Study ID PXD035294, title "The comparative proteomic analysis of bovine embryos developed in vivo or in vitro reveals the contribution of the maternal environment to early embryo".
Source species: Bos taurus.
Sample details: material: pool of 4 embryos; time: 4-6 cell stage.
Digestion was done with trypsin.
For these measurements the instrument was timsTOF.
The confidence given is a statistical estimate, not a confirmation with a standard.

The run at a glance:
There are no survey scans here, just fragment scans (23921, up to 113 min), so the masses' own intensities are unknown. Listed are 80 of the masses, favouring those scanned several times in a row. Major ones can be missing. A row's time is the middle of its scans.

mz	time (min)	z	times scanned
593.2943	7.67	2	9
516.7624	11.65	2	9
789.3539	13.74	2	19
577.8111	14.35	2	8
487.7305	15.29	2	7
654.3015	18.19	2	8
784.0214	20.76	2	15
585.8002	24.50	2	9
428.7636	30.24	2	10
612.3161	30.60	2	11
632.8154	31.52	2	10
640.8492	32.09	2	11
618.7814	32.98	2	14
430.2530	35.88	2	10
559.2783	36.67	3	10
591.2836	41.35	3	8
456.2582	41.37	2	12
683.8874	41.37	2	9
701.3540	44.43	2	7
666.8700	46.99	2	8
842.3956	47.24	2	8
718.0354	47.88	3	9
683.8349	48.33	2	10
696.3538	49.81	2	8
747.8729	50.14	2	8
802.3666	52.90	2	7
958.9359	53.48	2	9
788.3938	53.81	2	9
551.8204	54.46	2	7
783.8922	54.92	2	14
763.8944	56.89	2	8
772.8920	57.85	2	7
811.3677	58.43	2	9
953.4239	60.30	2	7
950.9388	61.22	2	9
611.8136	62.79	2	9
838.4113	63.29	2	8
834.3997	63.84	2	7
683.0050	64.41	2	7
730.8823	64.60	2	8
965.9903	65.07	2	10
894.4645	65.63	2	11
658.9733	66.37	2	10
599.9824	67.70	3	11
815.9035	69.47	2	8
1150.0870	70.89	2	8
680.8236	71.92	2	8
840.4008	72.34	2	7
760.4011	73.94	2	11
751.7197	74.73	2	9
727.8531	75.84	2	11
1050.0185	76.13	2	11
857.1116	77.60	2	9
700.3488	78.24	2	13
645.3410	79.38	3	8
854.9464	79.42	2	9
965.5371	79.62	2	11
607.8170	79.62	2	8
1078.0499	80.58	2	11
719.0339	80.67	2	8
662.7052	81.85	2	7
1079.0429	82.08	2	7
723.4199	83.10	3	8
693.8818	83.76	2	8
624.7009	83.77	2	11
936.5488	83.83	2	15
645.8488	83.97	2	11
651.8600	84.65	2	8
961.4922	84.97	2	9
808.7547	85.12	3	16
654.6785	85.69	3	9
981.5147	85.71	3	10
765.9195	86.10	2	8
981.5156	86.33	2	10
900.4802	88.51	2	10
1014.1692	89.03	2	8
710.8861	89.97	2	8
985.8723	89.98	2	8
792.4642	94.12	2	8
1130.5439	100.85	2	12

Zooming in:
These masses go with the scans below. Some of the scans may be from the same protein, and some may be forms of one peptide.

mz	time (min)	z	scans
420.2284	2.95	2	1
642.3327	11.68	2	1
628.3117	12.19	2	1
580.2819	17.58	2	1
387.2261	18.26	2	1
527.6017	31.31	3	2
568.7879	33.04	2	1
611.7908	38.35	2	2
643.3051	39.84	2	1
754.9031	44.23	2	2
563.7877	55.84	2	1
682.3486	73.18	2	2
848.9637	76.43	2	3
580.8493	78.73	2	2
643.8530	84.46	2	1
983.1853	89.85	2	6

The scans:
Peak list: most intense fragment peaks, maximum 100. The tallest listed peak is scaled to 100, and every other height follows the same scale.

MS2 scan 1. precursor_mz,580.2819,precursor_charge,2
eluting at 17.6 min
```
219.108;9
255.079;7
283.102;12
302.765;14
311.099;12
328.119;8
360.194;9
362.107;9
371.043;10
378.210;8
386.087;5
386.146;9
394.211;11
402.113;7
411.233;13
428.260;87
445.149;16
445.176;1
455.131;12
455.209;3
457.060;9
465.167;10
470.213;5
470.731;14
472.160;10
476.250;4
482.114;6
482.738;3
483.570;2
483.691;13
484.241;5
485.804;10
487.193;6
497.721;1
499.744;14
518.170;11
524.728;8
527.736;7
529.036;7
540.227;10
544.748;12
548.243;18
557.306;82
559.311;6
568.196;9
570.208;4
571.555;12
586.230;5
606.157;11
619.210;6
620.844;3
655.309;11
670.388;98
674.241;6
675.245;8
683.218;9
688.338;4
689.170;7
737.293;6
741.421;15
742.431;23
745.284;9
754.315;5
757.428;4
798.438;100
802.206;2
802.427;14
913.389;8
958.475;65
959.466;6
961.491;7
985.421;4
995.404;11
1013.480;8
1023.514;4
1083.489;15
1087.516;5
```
Fragment assignments: 428.260 is y4, 557.306 is y5, 670.388 is y6, 741.421 is y7, 798.438 is y8, 958.475 is y9, 362.107 is b3, 411.233 is y4-NH3, 470.731 is y9-H2O²⁺, 402.113 is b4-NH3, 472.160 is b5-H2O, 586.230 is b6-NH3
Putative peptide: SNC[Carbamidomethyl]GALEPGVR, probability 99%
Source protein: Hyaluronan and proteoglycan link protein 3 (HAPLN3, A5PK97)

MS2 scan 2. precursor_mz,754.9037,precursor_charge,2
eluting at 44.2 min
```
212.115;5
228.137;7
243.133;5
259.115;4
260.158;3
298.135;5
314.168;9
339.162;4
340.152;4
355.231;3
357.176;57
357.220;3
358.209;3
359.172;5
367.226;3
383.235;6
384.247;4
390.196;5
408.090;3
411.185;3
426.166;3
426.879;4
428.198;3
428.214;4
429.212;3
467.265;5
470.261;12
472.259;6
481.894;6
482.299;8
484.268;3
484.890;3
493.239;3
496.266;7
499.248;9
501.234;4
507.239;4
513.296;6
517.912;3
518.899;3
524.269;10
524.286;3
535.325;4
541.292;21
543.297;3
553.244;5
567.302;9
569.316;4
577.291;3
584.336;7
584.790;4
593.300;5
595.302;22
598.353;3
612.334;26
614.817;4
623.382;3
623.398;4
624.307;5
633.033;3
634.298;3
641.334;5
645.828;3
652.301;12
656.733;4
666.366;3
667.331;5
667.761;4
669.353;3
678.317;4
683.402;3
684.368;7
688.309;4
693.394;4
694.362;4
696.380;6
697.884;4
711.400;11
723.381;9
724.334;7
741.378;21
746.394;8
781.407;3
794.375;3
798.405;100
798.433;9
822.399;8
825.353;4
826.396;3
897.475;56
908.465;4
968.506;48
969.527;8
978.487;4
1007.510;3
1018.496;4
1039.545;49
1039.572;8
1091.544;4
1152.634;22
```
Fragment assignments: 383.235 is y3, 482.299 is y4, 684.368 is y6, 741.378 is y7, 798.405 is y8, 897.475 is y9, 968.506 is y10, 1039.545 is y11, 1152.634 is y12, 641.334 is y13²⁺, 697.884 is y14²⁺, 228.137 is b2, 357.176 is b3, 470.261 is b4, 541.292 is b5, 612.334 is b6, 711.400 is b7, 666.366 is y6-H2O, 667.331 is y6-NH3, 723.381 is y7-H2O, 339.162 is b3-H2O, 340.152 is b3-NH3, 524.269 is b5-NH3, 595.302 is b6-NH3, 693.394 is b7-H2O, 694.362 is b7-NH3, 584.336 is a6, 683.402 is a7, 746.394 is prec-NH3²⁺, 243.133 is LE internal, 314.168 is ELA internal, 355.231 is LAAV internal
Putative peptide: NLELAAVGGSDVHVK, probability 99%
Source protein: Enoyl-[acyl-carrier-protein] reductase, mitochondrial (MECR, A0AAA9RUC1)

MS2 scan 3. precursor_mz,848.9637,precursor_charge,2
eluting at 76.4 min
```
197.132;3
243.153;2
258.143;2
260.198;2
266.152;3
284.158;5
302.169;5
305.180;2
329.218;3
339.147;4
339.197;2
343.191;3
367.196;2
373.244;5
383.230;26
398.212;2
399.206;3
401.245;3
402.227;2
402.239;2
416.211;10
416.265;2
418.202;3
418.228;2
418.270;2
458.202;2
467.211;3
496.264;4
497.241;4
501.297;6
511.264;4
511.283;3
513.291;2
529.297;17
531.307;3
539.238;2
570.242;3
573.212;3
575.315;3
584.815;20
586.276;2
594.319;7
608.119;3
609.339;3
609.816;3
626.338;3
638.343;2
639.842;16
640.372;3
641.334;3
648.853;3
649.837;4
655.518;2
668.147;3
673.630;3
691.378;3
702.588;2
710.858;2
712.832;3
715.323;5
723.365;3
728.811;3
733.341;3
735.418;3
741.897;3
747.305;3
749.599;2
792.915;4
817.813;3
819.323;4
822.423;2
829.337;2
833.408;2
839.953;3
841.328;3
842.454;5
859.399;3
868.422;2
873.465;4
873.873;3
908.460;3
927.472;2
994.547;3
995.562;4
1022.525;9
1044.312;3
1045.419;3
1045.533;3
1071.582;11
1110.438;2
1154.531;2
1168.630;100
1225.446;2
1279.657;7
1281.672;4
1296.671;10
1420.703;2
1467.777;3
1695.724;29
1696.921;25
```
Fragment assignments: 260.198 is y2, 575.315 is y4, 873.465 is y7, 1071.582 is y9, 1168.630 is y10, 584.815 is y10²⁺, 1296.671 is y11, 648.853 is y11²⁺, 741.897 is y13²⁺, 302.169 is b3, 401.245 is b4, 529.297 is b5, 626.338 is b6, 994.547 is b10, 1279.657 is y11-NH3, 639.842 is y11-H2O²⁺, 197.132 is b2-H2O, 284.158 is b3-H2O, 383.230 is b4-H2O, 511.283 is b5-H2O, 1420.703 is b13-NH3, 373.244 is a4, 501.297 is a5, 839.953 is prec-H2O²⁺, 1696.921 is prec, 416.211 is TSVQ internal, 594.319 is PPTGLQ internal
Putative peptide: ITSVQPPTGLQEWLK, probability 99%
Source protein: F-box/WD repeat-containing protein 7 (FBXW7, F1MNN4)

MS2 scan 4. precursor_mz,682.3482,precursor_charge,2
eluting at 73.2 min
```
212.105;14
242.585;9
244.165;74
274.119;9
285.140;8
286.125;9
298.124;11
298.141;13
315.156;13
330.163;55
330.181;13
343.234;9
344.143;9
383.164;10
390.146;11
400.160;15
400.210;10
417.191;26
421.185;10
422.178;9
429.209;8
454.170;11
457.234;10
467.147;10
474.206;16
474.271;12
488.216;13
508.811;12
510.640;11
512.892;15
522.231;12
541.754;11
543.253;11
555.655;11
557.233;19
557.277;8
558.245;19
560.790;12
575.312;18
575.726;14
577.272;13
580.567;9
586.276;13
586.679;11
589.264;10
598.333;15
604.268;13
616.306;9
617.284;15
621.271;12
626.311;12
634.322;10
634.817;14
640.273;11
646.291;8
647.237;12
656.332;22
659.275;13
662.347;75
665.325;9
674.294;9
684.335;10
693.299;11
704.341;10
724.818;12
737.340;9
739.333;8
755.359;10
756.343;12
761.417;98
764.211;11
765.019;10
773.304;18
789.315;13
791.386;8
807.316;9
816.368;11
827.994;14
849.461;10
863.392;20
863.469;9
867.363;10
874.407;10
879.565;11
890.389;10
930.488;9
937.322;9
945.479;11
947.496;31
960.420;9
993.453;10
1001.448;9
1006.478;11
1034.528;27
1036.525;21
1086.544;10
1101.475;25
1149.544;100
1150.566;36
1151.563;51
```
Fragment assignments: 244.165 is y2, 343.234 is y3, 474.271 is y4, 575.312 is y5, 662.347 is y6, 761.417 is y7, 947.496 is y8, 1034.528 is y9, 1149.544 is y10, 330.163 is b3, 417.191 is b4, 684.335 is b6-H2O
Putative peptide: TIDSWVSTMVPK, probability 99%
Source protein: Glia-derived nexin (SERPINE2, A0AAA9S3N0)

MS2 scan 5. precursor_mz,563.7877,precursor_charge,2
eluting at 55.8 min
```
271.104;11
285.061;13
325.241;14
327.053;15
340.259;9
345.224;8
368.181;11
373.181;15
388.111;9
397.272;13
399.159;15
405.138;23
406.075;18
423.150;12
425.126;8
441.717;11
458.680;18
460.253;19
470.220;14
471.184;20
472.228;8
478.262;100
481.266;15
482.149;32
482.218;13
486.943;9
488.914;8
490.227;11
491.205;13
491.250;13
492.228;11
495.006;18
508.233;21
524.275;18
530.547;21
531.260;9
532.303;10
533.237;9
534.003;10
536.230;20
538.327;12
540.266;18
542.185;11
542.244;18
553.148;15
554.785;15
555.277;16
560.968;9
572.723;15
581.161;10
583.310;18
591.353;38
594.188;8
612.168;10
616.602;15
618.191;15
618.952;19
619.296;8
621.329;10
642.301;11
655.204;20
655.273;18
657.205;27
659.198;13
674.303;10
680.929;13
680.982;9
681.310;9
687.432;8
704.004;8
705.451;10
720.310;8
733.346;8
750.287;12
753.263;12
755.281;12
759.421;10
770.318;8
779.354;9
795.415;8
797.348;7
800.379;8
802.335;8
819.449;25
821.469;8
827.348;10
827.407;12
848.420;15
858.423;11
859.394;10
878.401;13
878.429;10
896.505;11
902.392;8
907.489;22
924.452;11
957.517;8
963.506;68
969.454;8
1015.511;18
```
Fragment assignments: 478.262 is y4, 591.353 is y5, 819.449 is y7, 963.506 is y9, 423.150 is b4, 536.230 is b5, 460.253 is y4-H2O, 405.138 is b4-H2O, 508.233 is a5, 554.785 is prec-H2O²⁺, 555.277 is prec-NH3²⁺
Putative peptide: YGSDIIPFSK, probability 99%
Source protein: X-ray repair cross-complementing protein 5 (XRCC5, A0AAA9T9H6)

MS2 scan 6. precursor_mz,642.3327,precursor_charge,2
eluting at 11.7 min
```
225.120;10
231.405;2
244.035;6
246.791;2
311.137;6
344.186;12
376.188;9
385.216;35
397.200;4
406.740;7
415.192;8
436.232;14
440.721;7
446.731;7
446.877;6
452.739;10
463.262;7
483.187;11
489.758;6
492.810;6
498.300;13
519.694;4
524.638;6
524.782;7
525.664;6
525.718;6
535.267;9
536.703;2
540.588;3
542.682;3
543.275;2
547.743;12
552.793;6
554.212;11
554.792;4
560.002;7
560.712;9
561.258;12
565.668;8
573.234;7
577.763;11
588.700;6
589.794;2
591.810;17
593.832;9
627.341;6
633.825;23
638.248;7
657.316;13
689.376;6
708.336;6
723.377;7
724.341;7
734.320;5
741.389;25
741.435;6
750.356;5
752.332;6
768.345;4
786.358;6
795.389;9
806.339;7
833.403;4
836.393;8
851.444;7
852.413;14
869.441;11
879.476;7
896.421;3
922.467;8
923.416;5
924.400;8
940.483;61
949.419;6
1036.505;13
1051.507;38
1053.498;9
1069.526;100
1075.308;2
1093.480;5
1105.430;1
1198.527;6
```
Fragment assignments: 385.216 is y3, 498.300 is y4, 627.341 is y5, 741.389 is y6, 869.441 is y7, 940.483 is y8, 1069.526 is y9, 535.267 is y9²⁺, 591.810 is y10²⁺, 344.186 is b3, 543.275 is b5, 657.316 is b6, 786.358 is b7, 1036.505 is b9, 723.377 is y6-H2O, 851.444 is y7-H2O, 852.413 is y7-NH3, 922.467 is y8-H2O, 1051.507 is y9-H2O, 768.345 is b7-H2O, 633.825 is prec-NH3²⁺
Putative peptide: TIEAQNEIHTK, probability 99%
Source protein: Myosin VC (MYO5C, F1MX93)

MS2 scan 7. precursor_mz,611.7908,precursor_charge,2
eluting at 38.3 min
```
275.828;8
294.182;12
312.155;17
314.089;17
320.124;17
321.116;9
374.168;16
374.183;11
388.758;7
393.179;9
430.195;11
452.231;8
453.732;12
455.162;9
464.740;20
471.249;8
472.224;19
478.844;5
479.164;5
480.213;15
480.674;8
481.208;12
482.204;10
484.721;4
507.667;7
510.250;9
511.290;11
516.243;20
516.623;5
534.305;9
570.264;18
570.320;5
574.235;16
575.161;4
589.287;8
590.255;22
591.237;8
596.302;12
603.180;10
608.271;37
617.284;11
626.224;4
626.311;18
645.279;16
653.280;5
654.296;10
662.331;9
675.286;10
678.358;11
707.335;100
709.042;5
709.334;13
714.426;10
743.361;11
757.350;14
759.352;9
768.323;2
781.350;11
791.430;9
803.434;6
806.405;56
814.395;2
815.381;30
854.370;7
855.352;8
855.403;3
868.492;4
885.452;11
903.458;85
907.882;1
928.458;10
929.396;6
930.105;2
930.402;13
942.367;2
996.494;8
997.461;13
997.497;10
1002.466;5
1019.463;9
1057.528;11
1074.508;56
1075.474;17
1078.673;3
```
Fragment assignments: 393.179 is y3, 480.213 is y4, 608.271 is y5, 707.335 is y6, 806.405 is y7, 903.458 is y8, 452.231 is y8²⁺, 320.124 is b3, 516.243 is b5, 743.361 is b7, 590.255 is y5-H2O, 591.237 is y5-NH3, 885.452 is y8-H2O, 312.155 is DPV internal, 430.195 is VQSD internal, 511.290 is PVVQS internal, 626.311 is PVVQSD internal
Putative peptide: FGDPVVQSDMK, probability 99%
Source protein: Heat shock 70 kDa protein 1A (HSPA1A, Q27975) (or a close relative)

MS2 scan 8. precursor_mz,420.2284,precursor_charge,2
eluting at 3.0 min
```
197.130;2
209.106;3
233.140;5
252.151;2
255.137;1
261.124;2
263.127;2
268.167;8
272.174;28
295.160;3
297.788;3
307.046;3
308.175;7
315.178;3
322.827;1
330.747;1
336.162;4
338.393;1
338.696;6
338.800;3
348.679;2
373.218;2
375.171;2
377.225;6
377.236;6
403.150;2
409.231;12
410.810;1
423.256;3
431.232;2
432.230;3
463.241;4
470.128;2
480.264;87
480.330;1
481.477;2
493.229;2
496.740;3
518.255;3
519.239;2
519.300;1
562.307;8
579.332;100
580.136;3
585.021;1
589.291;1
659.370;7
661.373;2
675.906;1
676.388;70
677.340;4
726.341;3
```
Fragment assignments: 272.174 is y2, 409.231 is y3, 480.264 is y4, 579.332 is y5, 676.388 is y6, 338.696 is y6²⁺, 261.124 is b2, 431.232 is b4, 463.241 is y4-NH3, 562.307 is y5-NH3, 659.370 is y6-NH3, 197.130 is PV internal, 268.167 is PVA internal
Putative peptide: YPVAHPR, probability 99%
Source protein: Hyaluronan and proteoglycan link protein 3 (HAPLN3, A5PK97)

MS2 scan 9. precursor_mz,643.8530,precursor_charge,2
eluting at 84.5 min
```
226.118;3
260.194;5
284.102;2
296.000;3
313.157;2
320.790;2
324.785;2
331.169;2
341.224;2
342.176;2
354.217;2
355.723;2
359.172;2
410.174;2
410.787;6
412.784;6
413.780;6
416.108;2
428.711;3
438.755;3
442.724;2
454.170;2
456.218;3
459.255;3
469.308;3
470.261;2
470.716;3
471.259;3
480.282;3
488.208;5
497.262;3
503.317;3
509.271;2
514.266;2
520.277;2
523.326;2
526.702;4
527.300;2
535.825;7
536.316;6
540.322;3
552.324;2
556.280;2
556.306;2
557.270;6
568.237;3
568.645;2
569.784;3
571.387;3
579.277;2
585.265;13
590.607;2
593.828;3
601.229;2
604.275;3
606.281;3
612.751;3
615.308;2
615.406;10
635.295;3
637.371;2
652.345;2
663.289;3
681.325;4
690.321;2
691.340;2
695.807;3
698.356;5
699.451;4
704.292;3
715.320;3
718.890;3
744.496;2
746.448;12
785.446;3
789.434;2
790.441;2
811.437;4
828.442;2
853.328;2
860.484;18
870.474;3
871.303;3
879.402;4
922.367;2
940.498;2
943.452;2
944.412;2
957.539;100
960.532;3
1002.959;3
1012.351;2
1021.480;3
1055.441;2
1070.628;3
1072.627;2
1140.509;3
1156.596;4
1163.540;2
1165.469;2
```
Fragment assignments: 260.194 is y2, 615.406 is y5, 746.448 is y6, 860.484 is y7, 957.539 is y8, 1070.628 is y9, 535.825 is y9²⁺, 470.261 is y8-H2O²⁺, 527.300 is y9-NH3²⁺, 359.172 is NML internal, 585.265 is PNMLE internal, 698.356 is PNMLEI internal
Putative peptide: TDLPNMLEILK, probability 99%
Source protein: Mitochondrial fission regulator (MTFR1, Q3SZL7)

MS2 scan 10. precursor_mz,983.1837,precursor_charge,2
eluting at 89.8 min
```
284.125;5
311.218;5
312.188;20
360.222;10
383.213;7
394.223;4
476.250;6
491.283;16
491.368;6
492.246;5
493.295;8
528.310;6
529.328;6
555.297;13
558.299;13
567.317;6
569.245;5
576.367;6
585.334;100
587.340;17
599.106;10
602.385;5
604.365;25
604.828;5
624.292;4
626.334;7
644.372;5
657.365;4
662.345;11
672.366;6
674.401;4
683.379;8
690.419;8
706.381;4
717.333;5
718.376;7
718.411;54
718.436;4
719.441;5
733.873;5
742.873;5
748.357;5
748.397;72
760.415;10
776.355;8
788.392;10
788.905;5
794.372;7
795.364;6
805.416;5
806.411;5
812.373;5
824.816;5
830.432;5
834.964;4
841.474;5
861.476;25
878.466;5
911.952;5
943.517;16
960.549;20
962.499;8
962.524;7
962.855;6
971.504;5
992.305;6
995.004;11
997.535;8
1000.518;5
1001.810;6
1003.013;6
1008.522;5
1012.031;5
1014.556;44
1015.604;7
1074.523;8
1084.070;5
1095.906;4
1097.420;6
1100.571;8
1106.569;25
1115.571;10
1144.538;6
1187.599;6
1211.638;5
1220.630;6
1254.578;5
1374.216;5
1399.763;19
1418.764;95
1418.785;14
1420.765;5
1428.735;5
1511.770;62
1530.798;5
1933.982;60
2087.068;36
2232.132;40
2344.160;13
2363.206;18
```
Fragment assignments: nothing assigned
Putative peptide: unknown

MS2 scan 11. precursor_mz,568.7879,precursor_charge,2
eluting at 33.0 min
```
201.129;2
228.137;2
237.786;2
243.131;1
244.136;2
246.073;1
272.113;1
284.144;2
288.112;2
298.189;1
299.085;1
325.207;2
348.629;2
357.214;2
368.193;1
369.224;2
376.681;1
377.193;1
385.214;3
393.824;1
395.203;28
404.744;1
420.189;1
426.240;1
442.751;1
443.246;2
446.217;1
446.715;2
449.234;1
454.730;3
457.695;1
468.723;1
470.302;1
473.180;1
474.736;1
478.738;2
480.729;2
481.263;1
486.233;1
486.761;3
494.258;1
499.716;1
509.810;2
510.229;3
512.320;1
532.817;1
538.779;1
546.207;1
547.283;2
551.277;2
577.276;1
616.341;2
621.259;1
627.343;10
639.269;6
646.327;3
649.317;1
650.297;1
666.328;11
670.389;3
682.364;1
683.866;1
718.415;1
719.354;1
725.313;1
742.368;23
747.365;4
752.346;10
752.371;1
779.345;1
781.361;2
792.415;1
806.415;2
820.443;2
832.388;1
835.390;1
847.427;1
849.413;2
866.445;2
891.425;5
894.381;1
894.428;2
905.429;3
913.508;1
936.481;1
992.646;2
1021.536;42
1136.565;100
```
Fragment assignments: 395.203 is y3, 510.229 is y4, 639.269 is y5, 752.346 is y6, 376.681 is y6²⁺, 454.730 is y7²⁺, 1021.536 is y8, 385.214 is b3, 627.343 is b5, 742.368 is b6, 905.429 is b7, 377.193 is y3-H2O, 621.259 is y5-H2O, 891.425 is y7-NH3, 446.217 is y7-NH3²⁺, 368.193 is b3-NH3, 1136.565 is prec
Putative peptide: DLRLEDYGR, probability 99%
Source protein: Hyaluronan and proteoglycan link protein 3 (HAPLN3, A5PK97)

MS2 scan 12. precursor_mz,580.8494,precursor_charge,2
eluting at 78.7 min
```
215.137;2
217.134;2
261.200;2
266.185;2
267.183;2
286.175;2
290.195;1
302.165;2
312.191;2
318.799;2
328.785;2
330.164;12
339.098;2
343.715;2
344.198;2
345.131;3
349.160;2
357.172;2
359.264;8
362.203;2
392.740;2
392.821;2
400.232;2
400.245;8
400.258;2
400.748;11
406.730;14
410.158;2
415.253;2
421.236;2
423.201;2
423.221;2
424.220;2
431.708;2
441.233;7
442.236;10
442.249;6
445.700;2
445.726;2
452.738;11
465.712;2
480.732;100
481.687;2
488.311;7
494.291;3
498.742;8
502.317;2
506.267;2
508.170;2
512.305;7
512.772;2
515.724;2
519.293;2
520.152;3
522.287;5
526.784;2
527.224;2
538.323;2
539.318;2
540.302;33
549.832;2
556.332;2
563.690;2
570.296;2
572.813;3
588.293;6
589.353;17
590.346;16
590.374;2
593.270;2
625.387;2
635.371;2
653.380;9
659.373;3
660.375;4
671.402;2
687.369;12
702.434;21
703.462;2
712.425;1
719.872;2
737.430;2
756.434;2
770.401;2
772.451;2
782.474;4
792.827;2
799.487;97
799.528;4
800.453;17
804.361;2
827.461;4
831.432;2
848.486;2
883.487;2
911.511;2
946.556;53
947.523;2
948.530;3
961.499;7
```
Fragment assignments: 359.264 is y3, 488.311 is y4, 589.353 is y5, 702.434 is y6, 799.487 is y7, 400.245 is y7²⁺, 946.556 is y8, 215.137 is b2, 362.203 is b3, 286.175 is y5-H2O²⁺, 782.474 is y7-NH3, 344.198 is b3-H2O, 883.487 is b8-H2O, 312.191 is PLT internal, 330.164 is TEV internal, 441.233 is PLTE internal, 540.302 is PLTEV internal, 653.380 is PLTEVI internal
Putative peptide: TLFPLTEVIK, probability 99%
Source protein: X-ray repair cross-complementing protein 5 (XRCC5, A0AAA9T9H6)

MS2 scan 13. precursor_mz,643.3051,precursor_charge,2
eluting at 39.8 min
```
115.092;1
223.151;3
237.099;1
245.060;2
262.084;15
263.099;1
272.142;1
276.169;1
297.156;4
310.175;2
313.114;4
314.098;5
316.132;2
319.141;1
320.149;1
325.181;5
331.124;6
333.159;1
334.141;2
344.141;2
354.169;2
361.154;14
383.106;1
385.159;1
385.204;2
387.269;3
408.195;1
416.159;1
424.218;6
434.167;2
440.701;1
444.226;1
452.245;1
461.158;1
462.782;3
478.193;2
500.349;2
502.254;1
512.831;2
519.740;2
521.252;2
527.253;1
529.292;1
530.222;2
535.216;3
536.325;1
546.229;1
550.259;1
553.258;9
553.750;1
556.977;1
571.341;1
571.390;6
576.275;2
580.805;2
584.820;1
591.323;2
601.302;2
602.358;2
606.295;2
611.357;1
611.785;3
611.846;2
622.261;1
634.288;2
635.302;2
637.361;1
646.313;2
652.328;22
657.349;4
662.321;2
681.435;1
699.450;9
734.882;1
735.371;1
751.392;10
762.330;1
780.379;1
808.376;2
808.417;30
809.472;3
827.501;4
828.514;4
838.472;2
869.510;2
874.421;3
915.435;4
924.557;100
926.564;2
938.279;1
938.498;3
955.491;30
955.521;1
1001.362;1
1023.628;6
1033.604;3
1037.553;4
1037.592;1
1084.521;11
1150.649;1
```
Fragment assignments: 310.175 is y2, 424.218 is y3, 553.258 is y4, 652.328 is y5, 751.392 is y6, 808.417 is y7, 955.491 is y8, 1084.521 is y9, 331.124 is b3, 478.193 is b4, 535.216 is b5, 634.288 is b6, 635.302 is y5-NH3, 313.114 is b3-H2O, 314.098 is b3-NH3, 461.158 is b4-NH3, 334.141 is EFG internal
Putative peptide: NSEFGVVENYK, probability 99%
Source protein: ADP ribosylation factor like GTPase 13B (ARL13B, F1MNI8)
Another precursor seems to contribute: NM[Oxidation]VPQQALVIR, charge 2, m/z 642.86; its peaks: 262.084 is b2, 361.154 is b3, 387.269 is y3, 571.390 is y5, 699.450 is y6, 924.557 is y8, 1023.628 is y9

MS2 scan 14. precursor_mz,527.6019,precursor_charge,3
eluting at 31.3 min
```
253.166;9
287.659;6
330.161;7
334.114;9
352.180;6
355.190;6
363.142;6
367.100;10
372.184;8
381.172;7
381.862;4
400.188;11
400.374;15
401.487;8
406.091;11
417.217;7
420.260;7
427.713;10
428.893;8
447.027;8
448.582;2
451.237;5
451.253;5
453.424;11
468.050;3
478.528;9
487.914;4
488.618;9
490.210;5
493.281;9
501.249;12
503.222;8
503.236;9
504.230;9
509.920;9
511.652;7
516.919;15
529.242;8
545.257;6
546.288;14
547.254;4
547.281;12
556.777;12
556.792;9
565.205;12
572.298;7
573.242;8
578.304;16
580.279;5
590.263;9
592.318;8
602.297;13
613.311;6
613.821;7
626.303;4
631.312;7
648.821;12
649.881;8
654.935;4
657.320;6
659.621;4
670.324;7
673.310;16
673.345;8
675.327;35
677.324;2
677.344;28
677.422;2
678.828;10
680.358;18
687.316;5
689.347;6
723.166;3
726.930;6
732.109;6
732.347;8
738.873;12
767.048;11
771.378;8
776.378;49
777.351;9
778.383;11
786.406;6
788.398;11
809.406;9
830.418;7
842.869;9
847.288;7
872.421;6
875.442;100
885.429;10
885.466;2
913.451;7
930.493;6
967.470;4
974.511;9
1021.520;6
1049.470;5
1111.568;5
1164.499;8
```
Fragment assignments: 546.288 is y4, 675.327 is y5, 776.378 is y6, 875.442 is y7, 974.511 is y8, 1111.568 is y9, 613.311 is y10²⁺, 648.821 is y11²⁺, 677.344 is y12²⁺, 657.320 is y5-H2O, 547.281 is y9-H2O²⁺, 590.263 is b6-NH3, 689.347 is b7-NH3, 788.398 is b8-NH3, 330.161 is VTE internal
Putative peptide: NLGANHVVTEEELR, probability 99%
Source protein: Enoyl-[acyl-carrier-protein] reductase, mitochondrial (MECR, A0AAA9RUC1)

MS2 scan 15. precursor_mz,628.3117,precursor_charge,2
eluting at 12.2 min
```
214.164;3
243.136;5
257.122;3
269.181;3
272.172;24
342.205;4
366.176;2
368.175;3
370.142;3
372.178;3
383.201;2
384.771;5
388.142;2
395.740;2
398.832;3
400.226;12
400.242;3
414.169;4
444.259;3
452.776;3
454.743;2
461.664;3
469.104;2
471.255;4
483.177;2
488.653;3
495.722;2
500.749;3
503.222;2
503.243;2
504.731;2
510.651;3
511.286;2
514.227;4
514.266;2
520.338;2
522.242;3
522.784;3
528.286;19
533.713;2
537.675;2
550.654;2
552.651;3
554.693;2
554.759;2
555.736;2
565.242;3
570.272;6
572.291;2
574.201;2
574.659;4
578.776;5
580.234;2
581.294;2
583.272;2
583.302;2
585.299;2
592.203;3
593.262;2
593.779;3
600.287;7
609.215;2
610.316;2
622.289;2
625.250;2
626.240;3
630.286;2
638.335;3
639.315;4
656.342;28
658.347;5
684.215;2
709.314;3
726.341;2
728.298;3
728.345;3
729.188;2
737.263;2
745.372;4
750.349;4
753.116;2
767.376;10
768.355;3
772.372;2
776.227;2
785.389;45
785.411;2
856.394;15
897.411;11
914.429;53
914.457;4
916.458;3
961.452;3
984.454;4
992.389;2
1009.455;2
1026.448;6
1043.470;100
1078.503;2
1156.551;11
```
Fragment assignments: 272.172 is y2, 400.226 is y3, 528.286 is y4, 656.342 is y5, 785.389 is y6, 914.429 is y7, 1043.470 is y8, 522.242 is y8²⁺, 1156.551 is y9, 578.776 is y9²⁺, 342.205 is b3, 600.287 is b5, 728.345 is b6, 856.394 is b7, 984.454 is b8, 383.201 is y3-NH3, 639.315 is y5-NH3, 767.376 is y6-H2O, 768.355 is y6-NH3, 897.411 is y7-NH3, 1026.448 is y8-NH3, 570.272 is y9-NH3²⁺, 572.291 is a5, 257.122 is QQ internal
Putative peptide: VLEEEQQQPR, probability 99%
Source protein: F-box/WD repeat-containing protein 7 (FBXW7, F1MNN4)

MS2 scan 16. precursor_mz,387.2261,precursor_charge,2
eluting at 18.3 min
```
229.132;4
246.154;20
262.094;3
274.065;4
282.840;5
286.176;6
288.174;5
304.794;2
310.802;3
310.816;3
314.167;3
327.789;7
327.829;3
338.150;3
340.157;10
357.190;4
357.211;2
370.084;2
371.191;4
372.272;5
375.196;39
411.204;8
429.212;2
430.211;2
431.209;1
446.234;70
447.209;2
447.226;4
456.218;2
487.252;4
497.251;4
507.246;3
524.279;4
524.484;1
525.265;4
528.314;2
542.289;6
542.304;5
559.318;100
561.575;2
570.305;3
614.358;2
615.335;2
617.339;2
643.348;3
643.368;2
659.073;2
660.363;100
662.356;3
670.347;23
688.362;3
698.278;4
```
Fragment assignments: 246.154 is y2, 375.196 is y3, 446.234 is y4, 559.318 is y5, 660.363 is y6, 229.132 is y2-NH3, 357.190 is y3-H2O, 429.212 is y4-NH3, 542.289 is y5-NH3, 286.176 is TLA internal, 314.167 is LAE internal
Putative peptide: LTLAEAR, probability 99%
Source protein: Hyaluronan and proteoglycan link protein 3 (HAPLN3, A5PK97)

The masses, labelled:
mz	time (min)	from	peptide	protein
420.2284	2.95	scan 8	YPVAHPR	HAPLN3
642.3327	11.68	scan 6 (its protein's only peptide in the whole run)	TIEAQNEIHTK	MYO5C (rests on one peptide)
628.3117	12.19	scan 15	VLEEEQQQPR	FBXW7
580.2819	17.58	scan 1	SNC[Carbamidomethyl]GALEPGVR	HAPLN3
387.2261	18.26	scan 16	LTLAEAR	HAPLN3
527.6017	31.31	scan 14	NLGANHVVTEEELR	MECR
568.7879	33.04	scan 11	DLRLEDYGR	HAPLN3
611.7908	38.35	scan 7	FGDPVVQSDMK	HSPA1A (or a close relative)
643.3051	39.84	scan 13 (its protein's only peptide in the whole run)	NSEFGVVENYK	ARL13B (rests on one peptide)
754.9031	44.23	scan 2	NLELAAVGGSDVHVK	MECR
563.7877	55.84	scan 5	YGSDIIPFSK	XRCC5
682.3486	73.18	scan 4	TIDSWVSTMVPK	SERPINE2
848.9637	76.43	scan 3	ITSVQPPTGLQEWLK	FBXW7
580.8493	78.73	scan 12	TLFPLTEVIK	XRCC5
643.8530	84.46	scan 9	TDLPNMLEILK	MTFR1
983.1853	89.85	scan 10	no label	-

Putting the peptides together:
- Scans 1, 8, 11 and 16: 4 peptides of Hyaluronan and proteoglycan link protein 3 (HAPLN3, A5PK97). These scans cover residues 135-143, 277-283 and 323-340 of its 360 residues.
- Scans 2 and 14: 2 peptides of Enoyl-[acyl-carrier-protein] reductase, mitochondrial (MECR, A0AAA9RUC1). These scans cover residues 77-91 and 245-258 of its 426 residues.
- Scans 3 and 15: 2 peptides of F-box/WD repeat-containing protein 7 (FBXW7, F1MNN4). These scans cover residues 36-45 and 224-238 of its 706 residues.
- Scans 5 and 12: 2 peptides of X-ray repair cross-complementing protein 5 (XRCC5, A0AAA9T9H6). These scans cover residues 316-325 and 535-544 of its 783 residues.